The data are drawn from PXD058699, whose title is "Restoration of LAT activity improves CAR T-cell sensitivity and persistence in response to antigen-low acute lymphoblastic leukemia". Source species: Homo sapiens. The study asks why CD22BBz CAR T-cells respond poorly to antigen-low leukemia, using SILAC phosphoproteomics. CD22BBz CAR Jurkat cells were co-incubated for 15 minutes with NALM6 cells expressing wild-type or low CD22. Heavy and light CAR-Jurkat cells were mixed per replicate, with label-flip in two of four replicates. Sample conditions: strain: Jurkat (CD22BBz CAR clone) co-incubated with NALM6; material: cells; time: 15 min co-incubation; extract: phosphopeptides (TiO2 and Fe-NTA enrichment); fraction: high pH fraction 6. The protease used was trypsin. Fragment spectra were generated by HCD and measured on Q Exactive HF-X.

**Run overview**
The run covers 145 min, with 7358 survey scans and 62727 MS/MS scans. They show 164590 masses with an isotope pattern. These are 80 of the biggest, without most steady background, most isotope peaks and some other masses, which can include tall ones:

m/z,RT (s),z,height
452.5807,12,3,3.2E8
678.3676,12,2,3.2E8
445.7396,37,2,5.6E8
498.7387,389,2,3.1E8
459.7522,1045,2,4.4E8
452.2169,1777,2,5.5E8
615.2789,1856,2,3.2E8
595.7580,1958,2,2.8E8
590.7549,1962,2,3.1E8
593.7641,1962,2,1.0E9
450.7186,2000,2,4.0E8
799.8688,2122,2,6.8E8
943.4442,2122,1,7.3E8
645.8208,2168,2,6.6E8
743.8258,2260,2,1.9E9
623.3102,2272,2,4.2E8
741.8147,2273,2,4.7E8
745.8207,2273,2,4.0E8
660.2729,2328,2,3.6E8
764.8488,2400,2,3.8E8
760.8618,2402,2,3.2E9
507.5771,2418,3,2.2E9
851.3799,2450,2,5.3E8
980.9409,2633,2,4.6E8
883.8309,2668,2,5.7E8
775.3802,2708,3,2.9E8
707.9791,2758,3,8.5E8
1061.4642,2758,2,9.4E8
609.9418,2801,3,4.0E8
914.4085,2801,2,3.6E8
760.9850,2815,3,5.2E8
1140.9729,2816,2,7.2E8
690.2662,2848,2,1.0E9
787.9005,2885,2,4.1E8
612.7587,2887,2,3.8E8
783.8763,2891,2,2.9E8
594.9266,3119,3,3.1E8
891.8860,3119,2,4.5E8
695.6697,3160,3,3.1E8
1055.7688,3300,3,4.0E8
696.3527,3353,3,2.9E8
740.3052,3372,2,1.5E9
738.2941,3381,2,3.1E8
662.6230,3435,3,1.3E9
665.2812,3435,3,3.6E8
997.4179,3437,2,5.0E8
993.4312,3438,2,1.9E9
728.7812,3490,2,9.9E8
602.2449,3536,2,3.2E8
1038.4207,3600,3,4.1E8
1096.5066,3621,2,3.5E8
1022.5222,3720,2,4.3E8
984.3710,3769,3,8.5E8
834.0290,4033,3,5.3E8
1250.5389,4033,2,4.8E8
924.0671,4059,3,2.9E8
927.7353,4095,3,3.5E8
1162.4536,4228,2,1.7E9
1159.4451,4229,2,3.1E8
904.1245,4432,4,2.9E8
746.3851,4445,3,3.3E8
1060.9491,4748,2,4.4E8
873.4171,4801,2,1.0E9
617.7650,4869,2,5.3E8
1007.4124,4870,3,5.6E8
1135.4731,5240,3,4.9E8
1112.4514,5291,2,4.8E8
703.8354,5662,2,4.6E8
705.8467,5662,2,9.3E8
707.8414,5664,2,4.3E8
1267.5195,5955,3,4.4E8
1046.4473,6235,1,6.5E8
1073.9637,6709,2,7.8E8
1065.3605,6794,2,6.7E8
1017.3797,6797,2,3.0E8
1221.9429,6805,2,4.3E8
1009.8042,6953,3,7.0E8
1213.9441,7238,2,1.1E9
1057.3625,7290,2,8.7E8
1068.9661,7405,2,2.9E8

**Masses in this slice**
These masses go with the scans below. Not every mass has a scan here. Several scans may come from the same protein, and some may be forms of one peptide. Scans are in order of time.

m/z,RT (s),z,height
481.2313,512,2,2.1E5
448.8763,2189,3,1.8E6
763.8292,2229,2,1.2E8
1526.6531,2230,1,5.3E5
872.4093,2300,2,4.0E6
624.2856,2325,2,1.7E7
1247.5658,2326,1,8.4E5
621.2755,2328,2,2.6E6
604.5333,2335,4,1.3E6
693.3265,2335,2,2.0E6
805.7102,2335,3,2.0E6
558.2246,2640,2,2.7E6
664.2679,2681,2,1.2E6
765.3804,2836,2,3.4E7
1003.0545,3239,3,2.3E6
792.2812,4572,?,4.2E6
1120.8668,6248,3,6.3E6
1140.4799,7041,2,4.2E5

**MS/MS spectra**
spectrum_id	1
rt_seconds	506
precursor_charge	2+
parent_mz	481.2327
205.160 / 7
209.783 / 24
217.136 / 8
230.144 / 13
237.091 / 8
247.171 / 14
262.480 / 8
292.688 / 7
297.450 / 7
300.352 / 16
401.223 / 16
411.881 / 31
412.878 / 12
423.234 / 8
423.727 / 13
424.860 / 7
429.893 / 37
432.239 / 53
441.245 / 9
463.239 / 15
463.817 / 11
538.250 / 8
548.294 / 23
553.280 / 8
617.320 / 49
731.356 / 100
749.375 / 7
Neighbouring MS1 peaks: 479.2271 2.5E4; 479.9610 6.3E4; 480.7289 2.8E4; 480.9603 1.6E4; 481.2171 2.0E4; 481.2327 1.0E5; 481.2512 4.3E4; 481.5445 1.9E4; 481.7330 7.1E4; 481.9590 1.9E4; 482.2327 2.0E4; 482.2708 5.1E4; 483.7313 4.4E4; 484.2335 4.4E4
Ranking:
#1 K(+4)NS(ph)FGYR(+6) (confident)
Identified fragments: b2-NH3 (230.144), b2 (247.171), y3 (401.223), precursor-H3PO4^2 (432.239), y4 (548.294), y5-H3PO4 (617.320), y6-H3PO4 (731.356)

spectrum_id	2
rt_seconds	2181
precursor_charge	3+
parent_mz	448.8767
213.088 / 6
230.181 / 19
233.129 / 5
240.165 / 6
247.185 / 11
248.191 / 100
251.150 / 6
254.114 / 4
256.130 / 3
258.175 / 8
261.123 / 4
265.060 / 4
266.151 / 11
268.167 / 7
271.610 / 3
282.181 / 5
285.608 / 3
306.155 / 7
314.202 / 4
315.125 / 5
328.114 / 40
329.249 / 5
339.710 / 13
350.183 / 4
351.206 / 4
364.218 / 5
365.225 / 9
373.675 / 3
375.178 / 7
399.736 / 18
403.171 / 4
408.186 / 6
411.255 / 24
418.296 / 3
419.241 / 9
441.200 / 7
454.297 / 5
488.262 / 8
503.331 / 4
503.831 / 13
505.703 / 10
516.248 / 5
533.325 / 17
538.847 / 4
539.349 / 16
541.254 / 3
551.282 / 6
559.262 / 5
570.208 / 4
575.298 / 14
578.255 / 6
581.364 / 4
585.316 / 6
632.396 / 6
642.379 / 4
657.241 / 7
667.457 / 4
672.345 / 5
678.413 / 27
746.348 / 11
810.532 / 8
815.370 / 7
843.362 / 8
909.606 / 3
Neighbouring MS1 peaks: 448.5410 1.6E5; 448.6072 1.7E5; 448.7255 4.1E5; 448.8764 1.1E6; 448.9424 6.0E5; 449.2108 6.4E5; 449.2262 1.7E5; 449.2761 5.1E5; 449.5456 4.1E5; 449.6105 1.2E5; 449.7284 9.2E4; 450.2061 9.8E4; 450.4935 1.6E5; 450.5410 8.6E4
Ranking:
#1 S(ph)PSPAHLPDDPK(+4) (possible)
#2 SPS(ph)PAHLPDDPK(+4) (unlikely)
The fragments leave the site open.
Identified fragments under the best match: y2-H2O (230.181), y2 (248.191), b3-H3PO4 (254.114), int SPA (256.130), b2 (265.060), int PAH (306.155), int PDD (328.114), int PAHL (419.241), int LPDD (441.200), y9-H2O^2 (488.262), b6-H3PO4 (559.262), y5 (575.298), b6 (657.241), b7-H3PO4 (672.345)

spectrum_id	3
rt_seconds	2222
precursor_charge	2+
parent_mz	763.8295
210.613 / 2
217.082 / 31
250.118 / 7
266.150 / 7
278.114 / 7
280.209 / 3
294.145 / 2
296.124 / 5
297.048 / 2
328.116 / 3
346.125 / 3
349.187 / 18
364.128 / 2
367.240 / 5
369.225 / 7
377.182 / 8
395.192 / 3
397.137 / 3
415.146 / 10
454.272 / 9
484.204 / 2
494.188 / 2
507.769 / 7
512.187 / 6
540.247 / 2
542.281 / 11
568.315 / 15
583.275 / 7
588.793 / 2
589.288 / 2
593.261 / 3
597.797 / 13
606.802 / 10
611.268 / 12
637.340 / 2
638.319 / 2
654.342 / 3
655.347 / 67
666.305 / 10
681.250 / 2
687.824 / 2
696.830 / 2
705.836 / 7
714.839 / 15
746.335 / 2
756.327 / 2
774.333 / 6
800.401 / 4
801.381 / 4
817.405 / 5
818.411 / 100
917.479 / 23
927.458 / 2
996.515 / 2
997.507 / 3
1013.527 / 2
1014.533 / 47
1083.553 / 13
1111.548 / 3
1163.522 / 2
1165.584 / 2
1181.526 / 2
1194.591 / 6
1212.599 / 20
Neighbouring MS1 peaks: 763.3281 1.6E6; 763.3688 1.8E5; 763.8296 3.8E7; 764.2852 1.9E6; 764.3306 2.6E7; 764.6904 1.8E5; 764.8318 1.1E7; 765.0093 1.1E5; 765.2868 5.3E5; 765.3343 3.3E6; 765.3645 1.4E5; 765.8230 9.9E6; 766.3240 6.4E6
Ranking:
#1 SEES(ph)PVYSNSSVR(+6) (confident)
Identified fragments: b2 (217.082), y2 (280.209), int ES(ph) (297.048), b3-H2O (328.116), b3 (346.125), int S(ph)PV (364.128), y3 (367.240), b4-H3PO4 (415.146), y4 (454.272), y9^2 (507.769), y10-H3PO4^2 (542.281), y5 (568.315), y11-H3PO4^2 (606.802), b6-H3PO4 (611.268), y6-H2O (637.340), y6-NH3 (638.319), y6 (655.347), precursor-H3PO4^2 (714.839), b7-H3PO4 (774.333), y7-H2O (800.401), y7-NH3 (801.381), y7 (818.411), y8 (917.479), y9-H2O (996.515), y9-NH3 (997.507), y9 (1014.533), y10-H3PO4 (1083.553), y10-H2O (1163.522), y10 (1181.526), y11-H3PO4 (1212.599)

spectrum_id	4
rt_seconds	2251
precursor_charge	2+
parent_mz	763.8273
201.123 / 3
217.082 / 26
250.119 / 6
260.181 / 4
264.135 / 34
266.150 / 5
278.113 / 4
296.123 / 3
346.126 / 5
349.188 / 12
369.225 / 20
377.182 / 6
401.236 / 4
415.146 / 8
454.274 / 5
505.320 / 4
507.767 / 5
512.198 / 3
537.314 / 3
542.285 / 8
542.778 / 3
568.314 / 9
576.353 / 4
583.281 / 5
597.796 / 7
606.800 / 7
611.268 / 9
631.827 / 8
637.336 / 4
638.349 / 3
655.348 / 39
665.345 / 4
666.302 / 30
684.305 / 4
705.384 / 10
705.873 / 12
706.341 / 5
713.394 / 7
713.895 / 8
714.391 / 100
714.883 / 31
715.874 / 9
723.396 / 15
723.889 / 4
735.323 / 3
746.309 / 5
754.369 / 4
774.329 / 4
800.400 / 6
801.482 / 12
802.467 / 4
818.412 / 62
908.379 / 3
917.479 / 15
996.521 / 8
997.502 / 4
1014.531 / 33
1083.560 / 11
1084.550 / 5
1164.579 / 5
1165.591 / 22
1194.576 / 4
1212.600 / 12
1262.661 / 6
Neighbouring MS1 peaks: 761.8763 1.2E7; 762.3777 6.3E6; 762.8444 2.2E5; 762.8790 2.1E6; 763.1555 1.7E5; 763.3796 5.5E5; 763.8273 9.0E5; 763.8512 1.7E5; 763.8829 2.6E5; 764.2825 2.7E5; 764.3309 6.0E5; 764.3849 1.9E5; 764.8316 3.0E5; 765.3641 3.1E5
The same precursor as scan 3 and at about the same time. The peaks in common include that scan's b3, y4, y5, y6, y7, y8, y9 and y9^2.
Ranking:
#1 SEES(ph)PVYSNSSVR(+6) (confident)
Identified fragments: b2 (217.082), b3 (346.126), b4-H3PO4 (415.146), y4 (454.274), y9^2 (507.767), b5-H3PO4 (512.198), y10-H3PO4^2 (542.285), y5 (568.314), y11-H3PO4^2 (606.800), b6-H3PO4 (611.268), y6-H2O (637.336), y6 (655.348), b7-H3PO4 (774.329), y7-H2O (800.400), y7 (818.412), y8 (917.479), y9-H2O (996.521), y9-NH3 (997.502), y9 (1014.531), y10-H3PO4 (1083.560), y11-H3PO4 (1212.600)

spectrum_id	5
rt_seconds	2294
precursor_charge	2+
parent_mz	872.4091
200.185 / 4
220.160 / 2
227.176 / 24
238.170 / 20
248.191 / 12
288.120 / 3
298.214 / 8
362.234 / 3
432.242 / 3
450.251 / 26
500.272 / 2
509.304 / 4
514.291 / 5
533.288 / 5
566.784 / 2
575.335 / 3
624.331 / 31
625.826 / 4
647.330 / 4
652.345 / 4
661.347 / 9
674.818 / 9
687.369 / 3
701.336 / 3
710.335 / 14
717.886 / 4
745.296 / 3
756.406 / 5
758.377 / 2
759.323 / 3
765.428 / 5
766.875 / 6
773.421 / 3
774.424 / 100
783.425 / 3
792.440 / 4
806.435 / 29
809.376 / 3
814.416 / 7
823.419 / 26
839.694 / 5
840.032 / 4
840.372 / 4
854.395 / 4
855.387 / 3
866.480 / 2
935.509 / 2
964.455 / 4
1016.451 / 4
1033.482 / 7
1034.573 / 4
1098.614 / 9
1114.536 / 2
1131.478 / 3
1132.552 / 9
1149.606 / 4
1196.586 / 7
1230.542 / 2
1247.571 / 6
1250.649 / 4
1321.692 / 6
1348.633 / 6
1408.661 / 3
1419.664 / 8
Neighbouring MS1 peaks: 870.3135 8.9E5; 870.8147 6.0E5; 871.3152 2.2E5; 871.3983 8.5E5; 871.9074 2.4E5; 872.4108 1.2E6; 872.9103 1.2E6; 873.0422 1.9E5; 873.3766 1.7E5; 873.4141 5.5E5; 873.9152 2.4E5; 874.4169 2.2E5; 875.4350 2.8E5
Ranking:
#1 ILATDVS(ph)SK(+4)NT(ph)PDSK(+4) (confident)
Identified fragments: y2-H2O (220.160), b2 (227.176), y2 (238.170), int ATD (288.120), b3 (298.214), y4-H2O (432.242), y4 (450.251), b5 (514.291), y5-H3PO4 (533.288), y10-H3PO4^2 (566.784), y6-H3PO4 (647.330), y12-H3PO4^2 (674.818), y13-H3PO4^2 (710.335), y6 (745.296), y13^2 (759.323), y14-H3PO4^2 (766.875), precursor-H3PO4^2 (823.419), y8-H3PO4 (866.480), y8 (964.455), y9-H3PO4 (1033.482), y9 (1131.478), y10-H3PO4 (1132.552), b11-H3PO4 (1196.586), y10 (1230.542), y11-H3PO4 (1247.571), y12-H3PO4 (1348.633), b13-H3PO4 (1408.661), y13-H3PO4 (1419.664)

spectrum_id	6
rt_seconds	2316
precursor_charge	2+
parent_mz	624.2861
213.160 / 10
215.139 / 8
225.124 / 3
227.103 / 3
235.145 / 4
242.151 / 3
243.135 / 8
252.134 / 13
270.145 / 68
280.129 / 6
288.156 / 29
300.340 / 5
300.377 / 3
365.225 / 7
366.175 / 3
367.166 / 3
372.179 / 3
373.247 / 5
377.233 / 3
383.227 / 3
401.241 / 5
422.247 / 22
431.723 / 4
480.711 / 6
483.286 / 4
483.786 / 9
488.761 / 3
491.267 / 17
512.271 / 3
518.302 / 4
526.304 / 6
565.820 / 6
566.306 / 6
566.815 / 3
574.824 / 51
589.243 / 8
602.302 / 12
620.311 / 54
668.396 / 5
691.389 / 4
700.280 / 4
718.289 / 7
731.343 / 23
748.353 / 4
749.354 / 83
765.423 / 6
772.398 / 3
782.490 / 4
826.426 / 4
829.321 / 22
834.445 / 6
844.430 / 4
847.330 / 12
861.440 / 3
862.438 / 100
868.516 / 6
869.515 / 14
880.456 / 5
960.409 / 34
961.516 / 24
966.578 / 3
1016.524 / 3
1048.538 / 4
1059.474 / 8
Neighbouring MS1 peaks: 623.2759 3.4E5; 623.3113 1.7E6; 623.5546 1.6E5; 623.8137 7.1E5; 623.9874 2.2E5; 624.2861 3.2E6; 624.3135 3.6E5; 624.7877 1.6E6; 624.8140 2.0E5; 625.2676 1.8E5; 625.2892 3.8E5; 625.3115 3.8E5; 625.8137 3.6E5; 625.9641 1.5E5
Ranking:
#1 TSVLEES(ph)GPSR(+6) (confident)
Identified fragments: int VL (213.160), int LE-CO (215.139), int LE-H2O (225.124), int LE (243.135), b3-H2O (270.145), b3 (288.156), y3 (365.225), int LEE (372.179), a4 (373.247), b4-H2O (383.227), b4 (401.241), y4 (422.247), y8-H3PO4^2 (431.723), y8^2 (480.711), y5-H3PO4 (491.267), b5-H2O (512.271), y5 (589.243), y6-H3PO4 (620.311), y6-H2O (700.280), y6 (718.289), y7-H3PO4 (749.354), y7-H2O (829.321), y7 (847.330), y8-H3PO4 (862.438), y8 (960.409), y10-H3PO4 (1048.538), y9 (1059.474)

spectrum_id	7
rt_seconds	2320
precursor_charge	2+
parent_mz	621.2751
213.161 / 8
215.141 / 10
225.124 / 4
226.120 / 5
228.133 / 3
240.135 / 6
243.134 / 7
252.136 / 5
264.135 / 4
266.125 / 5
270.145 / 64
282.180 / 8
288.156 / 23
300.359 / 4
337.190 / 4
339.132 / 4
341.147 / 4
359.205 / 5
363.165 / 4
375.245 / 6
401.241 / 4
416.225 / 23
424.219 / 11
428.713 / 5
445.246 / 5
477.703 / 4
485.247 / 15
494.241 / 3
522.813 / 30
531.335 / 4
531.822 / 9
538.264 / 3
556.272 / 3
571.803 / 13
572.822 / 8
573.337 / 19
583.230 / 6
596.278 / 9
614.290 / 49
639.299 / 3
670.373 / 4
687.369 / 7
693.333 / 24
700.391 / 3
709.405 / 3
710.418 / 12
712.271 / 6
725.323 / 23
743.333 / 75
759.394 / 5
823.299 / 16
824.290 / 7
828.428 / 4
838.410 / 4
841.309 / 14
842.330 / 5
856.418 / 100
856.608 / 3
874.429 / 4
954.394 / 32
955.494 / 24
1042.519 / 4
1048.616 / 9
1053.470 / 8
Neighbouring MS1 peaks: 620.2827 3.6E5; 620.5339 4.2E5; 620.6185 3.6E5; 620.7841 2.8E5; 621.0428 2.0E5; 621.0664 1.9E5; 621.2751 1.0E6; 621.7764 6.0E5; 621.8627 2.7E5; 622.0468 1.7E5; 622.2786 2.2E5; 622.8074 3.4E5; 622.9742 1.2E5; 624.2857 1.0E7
Against scan 6, the neutral mass is about 6.02 Da lighter. Recurring here: that scan's b3 and b4. Moved by the same mass: scan 6's y3 to 359.205, y4 to 416.225, y5 to 583.230, y6 to 712.271, y7 to 841.309.
Ranking:
#1 TSVLEES(ph)GPSR (confident)
Identified fragments: int VL (213.161), int LE-CO (215.141), int LE-H2O (225.124), int LE (243.134), b3-H2O (270.145), b3 (288.156), y3 (359.205), b4 (401.241), y4 (416.225), y8-H3PO4^2 (428.713), y8^2 (477.703), y5-H3PO4 (485.247), y5 (583.230), y6-H3PO4 (614.290), y6 (712.271), y7-H3PO4 (743.333), y7-H2O (823.299), y7-NH3 (824.290), y7 (841.309), y8-H3PO4 (856.418), y8 (954.394), y9-H3PO4 (955.494), y10-H3PO4 (1042.519), y9 (1053.470)

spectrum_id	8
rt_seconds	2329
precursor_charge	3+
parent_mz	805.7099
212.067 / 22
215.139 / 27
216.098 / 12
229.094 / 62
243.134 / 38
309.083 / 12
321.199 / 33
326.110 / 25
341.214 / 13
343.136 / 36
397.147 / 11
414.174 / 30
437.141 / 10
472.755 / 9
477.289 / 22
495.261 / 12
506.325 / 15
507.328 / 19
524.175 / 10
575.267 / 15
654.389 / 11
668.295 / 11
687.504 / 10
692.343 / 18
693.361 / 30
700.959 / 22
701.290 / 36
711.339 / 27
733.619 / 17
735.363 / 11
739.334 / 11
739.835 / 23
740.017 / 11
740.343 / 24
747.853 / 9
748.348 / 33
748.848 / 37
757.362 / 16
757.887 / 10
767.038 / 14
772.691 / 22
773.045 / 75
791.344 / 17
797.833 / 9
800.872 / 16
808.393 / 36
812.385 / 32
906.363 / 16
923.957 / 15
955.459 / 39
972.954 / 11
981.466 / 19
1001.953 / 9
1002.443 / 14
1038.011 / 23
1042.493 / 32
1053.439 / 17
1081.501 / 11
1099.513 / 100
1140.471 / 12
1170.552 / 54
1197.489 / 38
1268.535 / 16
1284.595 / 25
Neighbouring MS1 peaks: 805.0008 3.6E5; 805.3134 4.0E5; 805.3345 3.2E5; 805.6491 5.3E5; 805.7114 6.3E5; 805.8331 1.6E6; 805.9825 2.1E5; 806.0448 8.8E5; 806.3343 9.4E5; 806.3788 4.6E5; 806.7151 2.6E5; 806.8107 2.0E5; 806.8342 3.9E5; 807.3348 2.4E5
Ranking:
#1 IEIDNK(+4)VS(ph)DEEDK(+4)TSEGQER(+6) (probable)
Identified fragments: a2 (215.139), b2 (243.134), y8^2 (472.755), y4 (495.261), y6 (711.339), precursor-H3PO4^3 (773.045), y14-H3PO4^2 (800.872), y7 (812.385), y16-H3PO4^2 (923.957), y16^2 (972.954), y17-H3PO4^2 (981.466), y18-H3PO4^2 (1038.011), y9-NH3 (1042.493), y10-H2O (1170.552)

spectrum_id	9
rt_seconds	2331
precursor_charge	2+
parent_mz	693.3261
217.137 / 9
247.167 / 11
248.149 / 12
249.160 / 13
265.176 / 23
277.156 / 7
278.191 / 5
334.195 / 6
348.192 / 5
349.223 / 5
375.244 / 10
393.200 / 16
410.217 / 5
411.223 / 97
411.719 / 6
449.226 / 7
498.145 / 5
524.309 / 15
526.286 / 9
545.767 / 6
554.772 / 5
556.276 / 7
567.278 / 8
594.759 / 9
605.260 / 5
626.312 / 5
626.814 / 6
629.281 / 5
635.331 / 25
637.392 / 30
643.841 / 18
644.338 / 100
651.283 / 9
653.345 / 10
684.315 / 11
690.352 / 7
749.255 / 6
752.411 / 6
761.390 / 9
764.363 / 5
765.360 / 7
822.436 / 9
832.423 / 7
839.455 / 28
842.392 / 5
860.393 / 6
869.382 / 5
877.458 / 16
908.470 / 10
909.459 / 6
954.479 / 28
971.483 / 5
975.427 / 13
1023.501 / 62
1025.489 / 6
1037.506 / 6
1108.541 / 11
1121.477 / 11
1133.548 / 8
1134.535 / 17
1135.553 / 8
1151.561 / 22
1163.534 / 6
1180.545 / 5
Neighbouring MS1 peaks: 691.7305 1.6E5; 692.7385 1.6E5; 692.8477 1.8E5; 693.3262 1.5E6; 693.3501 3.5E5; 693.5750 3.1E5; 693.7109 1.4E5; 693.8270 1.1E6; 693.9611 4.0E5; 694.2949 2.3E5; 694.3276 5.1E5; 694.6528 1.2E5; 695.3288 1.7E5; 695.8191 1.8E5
Ranking: no confident match

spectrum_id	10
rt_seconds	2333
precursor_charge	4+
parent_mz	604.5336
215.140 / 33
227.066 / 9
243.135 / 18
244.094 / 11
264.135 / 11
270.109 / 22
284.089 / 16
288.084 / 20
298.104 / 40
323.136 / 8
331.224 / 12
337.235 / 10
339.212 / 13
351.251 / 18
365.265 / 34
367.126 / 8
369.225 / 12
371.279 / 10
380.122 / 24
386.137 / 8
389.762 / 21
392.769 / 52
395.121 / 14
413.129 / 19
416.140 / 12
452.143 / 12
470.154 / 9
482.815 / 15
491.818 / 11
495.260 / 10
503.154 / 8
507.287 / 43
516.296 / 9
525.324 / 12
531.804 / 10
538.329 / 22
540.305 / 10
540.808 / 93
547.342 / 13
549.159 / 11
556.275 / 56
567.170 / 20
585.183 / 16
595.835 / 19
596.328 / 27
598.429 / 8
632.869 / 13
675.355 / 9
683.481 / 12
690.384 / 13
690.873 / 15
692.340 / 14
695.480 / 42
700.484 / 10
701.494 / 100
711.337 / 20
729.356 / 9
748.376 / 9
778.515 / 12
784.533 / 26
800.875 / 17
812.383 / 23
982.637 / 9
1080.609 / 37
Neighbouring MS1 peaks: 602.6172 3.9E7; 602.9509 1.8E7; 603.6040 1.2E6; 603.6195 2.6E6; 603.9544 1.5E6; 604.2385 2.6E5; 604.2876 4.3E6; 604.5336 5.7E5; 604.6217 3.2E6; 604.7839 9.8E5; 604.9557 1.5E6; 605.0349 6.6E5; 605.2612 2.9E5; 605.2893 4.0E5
The same neutral mass as scan 8, in a different charge state and at about the same time. Recurring here: that scan's b2, y4, y6 and y7.
Ranking:
#1 IEIDNK(+4)VS(ph)DEEDK(+4)TSEGQER(+6) (likely)
Identified fragments: a2 (215.140), b2 (243.135), y4 (495.260), y6 (711.337), y14-H3PO4^2 (800.875), y7 (812.383)

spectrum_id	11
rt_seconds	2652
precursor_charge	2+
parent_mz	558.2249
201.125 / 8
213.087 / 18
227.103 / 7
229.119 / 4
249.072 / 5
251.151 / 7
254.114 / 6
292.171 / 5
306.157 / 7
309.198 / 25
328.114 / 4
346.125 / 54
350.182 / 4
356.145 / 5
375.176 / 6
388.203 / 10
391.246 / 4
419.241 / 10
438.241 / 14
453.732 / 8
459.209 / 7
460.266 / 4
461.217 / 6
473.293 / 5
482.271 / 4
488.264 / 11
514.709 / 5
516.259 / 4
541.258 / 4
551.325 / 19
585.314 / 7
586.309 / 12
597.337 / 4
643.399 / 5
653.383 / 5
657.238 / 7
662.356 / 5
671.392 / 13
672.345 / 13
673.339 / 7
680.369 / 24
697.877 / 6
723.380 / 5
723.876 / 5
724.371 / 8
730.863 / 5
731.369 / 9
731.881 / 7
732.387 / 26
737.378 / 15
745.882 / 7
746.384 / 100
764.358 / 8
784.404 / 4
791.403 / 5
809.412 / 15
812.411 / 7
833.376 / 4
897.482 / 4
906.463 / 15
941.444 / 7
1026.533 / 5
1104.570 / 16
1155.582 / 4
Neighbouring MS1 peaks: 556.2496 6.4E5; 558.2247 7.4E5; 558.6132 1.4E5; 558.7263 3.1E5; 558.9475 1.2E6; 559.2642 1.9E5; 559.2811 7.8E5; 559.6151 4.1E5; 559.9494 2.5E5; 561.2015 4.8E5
Ranking:
#1 SPS(ph)PAHLPDD (likely)
Identified fragments: y2 (249.072), b3-H3PO4 (254.114), y3-H2O (328.114), y3 (346.125), y4 (459.209), y9^2 (514.709), b6 (657.238), b7-H3PO4 (672.345), y7 (764.358), y8-H3PO4 (833.376)

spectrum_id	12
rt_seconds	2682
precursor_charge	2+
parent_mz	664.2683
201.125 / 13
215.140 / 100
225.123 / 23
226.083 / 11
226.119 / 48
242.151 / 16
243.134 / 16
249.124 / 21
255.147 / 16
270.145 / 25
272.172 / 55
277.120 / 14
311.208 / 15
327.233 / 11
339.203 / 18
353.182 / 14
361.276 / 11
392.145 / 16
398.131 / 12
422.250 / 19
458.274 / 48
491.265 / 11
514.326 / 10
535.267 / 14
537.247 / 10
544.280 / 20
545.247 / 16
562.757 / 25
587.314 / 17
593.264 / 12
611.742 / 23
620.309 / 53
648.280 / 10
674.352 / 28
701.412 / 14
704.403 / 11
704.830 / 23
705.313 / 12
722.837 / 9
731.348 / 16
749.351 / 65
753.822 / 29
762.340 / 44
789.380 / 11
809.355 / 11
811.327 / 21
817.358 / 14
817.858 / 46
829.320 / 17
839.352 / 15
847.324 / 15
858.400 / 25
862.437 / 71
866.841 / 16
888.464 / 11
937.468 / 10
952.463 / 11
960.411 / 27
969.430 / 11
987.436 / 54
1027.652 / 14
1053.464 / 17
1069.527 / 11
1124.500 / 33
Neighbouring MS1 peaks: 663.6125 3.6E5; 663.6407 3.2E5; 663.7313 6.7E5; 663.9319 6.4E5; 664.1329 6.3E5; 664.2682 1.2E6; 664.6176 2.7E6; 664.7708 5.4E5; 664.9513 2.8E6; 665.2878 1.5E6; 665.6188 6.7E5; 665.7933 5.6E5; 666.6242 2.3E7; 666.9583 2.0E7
Compared with scan 6, the neutral mass is about 79.96 Da heavier. Shared peaks include that scan's y4, y7 and y8.
Ranking:
#1 TS(ph)VLEES(ph)GPSR(+6) (likely)
#2 T(ph)SVLEES(ph)GPSR(+6) (unlikely)
The fragments leave the site open.
Identified fragments under the best match: b3-H3PO4 (270.145), y4 (422.250), y5-H3PO4 (491.265), y6-H3PO4 (620.309), y7-H3PO4 (749.351), y7-H2O (829.320), y7 (847.324), y8-H3PO4 (862.437), y8 (960.411)

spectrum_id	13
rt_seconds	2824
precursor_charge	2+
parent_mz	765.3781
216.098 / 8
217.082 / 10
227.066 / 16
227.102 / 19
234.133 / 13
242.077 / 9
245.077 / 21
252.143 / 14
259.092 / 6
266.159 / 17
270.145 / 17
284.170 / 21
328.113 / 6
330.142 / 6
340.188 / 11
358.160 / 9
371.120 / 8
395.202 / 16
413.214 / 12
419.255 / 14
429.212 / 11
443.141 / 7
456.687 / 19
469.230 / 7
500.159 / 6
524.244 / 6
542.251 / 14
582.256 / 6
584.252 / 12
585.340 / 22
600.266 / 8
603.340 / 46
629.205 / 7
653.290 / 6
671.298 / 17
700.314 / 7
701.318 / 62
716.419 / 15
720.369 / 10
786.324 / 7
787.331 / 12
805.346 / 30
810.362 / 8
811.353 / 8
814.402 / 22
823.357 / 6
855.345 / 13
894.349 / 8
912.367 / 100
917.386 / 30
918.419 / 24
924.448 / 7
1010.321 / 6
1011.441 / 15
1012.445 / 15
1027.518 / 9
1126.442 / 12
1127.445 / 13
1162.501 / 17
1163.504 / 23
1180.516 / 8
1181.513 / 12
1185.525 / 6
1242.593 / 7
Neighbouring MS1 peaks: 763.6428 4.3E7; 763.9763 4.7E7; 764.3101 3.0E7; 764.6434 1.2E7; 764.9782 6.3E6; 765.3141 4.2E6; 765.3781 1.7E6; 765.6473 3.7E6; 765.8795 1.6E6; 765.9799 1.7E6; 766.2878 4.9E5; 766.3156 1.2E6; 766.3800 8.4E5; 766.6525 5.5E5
Ranking:
#1 TSVSQNVIPSS(ph)AQK(+4) (likely)
#2 TSVSQNVIPS(ph)SAQK(+4) (unlikely)
The fragments leave the site open.
Identified fragments under the best match: b3-H2O (270.145), int SQN (330.142), y4-H3PO4 (419.255), int VSQN (429.212), b6-NH3 (600.266), y6-H3PO4 (603.340), y6 (701.318), y7-H3PO4 (716.419), y7 (814.402), y9 (1027.518), b11-H2O (1162.501), b11-NH3 (1163.504), b11 (1180.516), b11 M+1 (1181.513), y11 (1242.593)

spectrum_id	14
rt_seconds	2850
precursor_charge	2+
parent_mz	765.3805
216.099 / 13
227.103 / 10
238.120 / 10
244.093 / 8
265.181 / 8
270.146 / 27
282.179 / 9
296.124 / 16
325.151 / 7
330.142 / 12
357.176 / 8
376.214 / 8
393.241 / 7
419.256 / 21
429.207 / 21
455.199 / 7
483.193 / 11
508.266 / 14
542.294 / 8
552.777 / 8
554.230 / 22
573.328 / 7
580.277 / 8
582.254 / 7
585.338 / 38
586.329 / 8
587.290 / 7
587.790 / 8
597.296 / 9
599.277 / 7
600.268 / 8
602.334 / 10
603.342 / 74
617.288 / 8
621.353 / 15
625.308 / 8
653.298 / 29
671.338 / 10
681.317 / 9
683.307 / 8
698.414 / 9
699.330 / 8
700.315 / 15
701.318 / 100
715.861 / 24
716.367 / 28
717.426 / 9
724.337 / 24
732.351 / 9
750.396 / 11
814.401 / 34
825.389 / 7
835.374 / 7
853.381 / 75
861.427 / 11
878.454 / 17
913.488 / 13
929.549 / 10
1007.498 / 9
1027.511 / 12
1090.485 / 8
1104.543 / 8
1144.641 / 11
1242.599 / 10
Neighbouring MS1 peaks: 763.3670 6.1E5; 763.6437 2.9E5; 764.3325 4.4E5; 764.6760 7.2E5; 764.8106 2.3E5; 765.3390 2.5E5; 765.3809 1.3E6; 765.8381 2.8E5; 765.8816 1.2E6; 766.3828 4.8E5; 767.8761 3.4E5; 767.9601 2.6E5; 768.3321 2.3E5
Ranking:
#1 TSVSQNVIPSS(ph)AQK(+4) (probable)
#2 TSVSQNVIPS(ph)SAQK(+4) (unlikely)
The fragments leave the site open.
Identified fragments under the best match: b3-H2O (270.146), int SQN (330.142), b4-H2O (357.176), y4-H3PO4 (419.256), int VSQN (429.207), b6-H2O (599.277), b6-NH3 (600.268), y6-H3PO4 (603.342), b6 (617.288), y12^2 (671.338), y6-H2O (683.307), b7-NH3 (699.330), y6 (701.318), y7 (814.401), y9 (1027.511), y11 (1242.599)

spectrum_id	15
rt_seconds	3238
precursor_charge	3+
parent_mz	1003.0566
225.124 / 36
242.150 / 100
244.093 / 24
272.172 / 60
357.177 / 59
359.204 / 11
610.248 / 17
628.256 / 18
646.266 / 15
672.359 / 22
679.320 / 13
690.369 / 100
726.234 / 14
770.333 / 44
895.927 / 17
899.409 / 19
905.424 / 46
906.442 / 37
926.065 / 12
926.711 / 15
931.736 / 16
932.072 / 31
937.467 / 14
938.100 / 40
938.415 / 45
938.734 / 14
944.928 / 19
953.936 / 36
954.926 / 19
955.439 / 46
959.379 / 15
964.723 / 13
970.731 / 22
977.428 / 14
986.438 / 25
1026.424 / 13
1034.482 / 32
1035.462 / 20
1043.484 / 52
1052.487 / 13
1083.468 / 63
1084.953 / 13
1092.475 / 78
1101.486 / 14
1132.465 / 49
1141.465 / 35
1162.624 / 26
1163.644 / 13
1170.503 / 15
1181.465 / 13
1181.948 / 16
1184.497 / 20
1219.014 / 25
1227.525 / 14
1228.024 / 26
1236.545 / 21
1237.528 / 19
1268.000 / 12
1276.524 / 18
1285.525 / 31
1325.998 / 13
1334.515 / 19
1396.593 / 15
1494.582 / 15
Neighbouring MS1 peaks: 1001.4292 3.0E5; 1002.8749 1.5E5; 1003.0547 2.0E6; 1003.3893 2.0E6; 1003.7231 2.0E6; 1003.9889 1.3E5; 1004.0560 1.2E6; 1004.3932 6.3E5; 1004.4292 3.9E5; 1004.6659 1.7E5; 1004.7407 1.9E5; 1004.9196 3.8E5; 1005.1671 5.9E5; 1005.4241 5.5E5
Ranking:
#1 LQDSS(ph)DPDT(ph)GSEEEGSSRLS(ph)PPHSPR (unlikely)
#2 LQDS(ph)SDPDT(ph)GSEEEGSSRLS(ph)PPHSPR (unlikely)
#3 LQDSS(ph)DPDT(ph)GSEEEGSSRLSPPHS(ph)PR (unlikely)
#4 LQDS(ph)SDPDT(ph)GSEEEGSSRLSPPHS(ph)PR (unlikely)
The fragments leave the site open.
Identified fragments under the best match: b2-NH3 (225.124), b2 (242.150), y2 (272.172), b3 (357.177), y3 (359.204), b6-H3PO4 (628.256), y6-H2O (672.359), y12^2 (679.320), y6 (690.369), b6 (726.234), y17-H3PO4^2 (895.927), y18-H3PO4^2 (986.438), y18-H2O^2 (1026.424), y20-H3PO4^2 (1092.475), y20-H2O^2 (1132.465), y20^2 (1141.465), y23^2 (1325.998), y24-H3PO4^2 (1334.515)

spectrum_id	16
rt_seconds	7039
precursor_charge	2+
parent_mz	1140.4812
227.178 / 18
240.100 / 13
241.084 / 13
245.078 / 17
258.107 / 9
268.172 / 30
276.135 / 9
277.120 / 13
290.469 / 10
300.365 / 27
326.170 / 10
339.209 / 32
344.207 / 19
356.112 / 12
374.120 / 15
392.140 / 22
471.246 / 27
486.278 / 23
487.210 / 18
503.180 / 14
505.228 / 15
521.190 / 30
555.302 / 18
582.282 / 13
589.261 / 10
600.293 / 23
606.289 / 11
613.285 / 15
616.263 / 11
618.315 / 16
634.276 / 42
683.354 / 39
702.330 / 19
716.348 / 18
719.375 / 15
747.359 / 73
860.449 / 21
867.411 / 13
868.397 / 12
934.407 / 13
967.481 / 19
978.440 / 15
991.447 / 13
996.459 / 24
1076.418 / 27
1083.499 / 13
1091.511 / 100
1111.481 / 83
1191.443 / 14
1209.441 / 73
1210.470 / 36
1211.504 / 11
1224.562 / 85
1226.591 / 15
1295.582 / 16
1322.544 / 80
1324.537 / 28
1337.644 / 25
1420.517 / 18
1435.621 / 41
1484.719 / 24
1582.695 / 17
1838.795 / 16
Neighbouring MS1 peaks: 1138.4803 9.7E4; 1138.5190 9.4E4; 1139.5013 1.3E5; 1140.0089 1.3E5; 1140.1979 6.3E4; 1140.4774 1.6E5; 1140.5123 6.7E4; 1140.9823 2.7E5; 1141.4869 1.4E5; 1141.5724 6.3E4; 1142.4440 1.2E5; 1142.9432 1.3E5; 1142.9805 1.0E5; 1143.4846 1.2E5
Ranking:
#1 LIEDEFIIDES(ph)DQS(ph)FASR(+6) (confident)
Identified fragments: b2 (227.178), y2 (268.172), y3 (339.209), int EDE-H2O (356.112), int EDE (374.120), b4 (471.246), y4 (486.278), int DEFI (505.228), int EDEF (521.190), y5-H3PO4 (555.302), b5-H2O (582.282), b5 (600.293), y6-H3PO4 (683.354), b6 (747.359), b7 (860.449), y11-H3PO4 (1322.544), y11 (1420.517), y12-H3PO4 (1435.621), y13-H3PO4 (1582.695)

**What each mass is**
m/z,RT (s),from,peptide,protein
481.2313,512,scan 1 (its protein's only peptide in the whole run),K(+4)NS(ph)FGYR(+6),LARP4B (rests on one peptide)
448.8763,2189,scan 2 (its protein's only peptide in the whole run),S(ph)PSPAHLPDDPK(+4) (uncertain),"LARP4B, if the peptide is right (rests on one peptide)"
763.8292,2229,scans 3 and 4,SEES(ph)PVYSNSSVR(+6),CENPC
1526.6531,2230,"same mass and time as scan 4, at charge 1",SEES(ph)PVYSNSSVR(+6),CENPC
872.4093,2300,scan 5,ILATDVS(ph)SK(+4)NT(ph)PDSK(+4),CENPC
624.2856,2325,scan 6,TSVLEES(ph)GPSR(+6),CENPC
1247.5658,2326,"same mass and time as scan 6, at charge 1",TSVLEES(ph)GPSR(+6),CENPC
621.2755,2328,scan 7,TSVLEES(ph)GPSR,CENPC
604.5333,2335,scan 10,IEIDNK(+4)VS(ph)DEEDK(+4)TSEGQER(+6) (uncertain),"CENPC, if the peptide is right"
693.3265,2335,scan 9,unlabelled,-
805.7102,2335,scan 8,IEIDNK(+4)VS(ph)DEEDK(+4)TSEGQER(+6),CENPC
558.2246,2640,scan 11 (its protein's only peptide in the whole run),SPS(ph)PAHLPDD (uncertain),"LARP4B, if the peptide is right (rests on one peptide)"
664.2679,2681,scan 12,TS(ph)VLEES(ph)GPSR(+6) (site uncertain),CENPC
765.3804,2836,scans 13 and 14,TSVSQNVIPSS(ph)AQK(+4) (site uncertain),CENPC
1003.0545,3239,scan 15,LQDSS(ph)DPDT(ph)GSEEEGSSRLS(ph)PPHSPR (only a guess),"ARHGEF2, if the peptide is right"
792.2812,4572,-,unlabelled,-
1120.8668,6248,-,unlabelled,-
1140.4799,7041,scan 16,LIEDEFIIDES(ph)DQS(ph)FASR(+6),CENPC

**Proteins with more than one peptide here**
- Scans 3, 4, 5, 6, 7, 8, 12, 14 and 16: 6 peptides of Centromere protein C (CENPC, Q03188). These scans cover residues 120-134, 167-180, 218-237, 298-315, 535-547 and 678-688 of its 943 residues. Scans 10 and 13 may belong here too.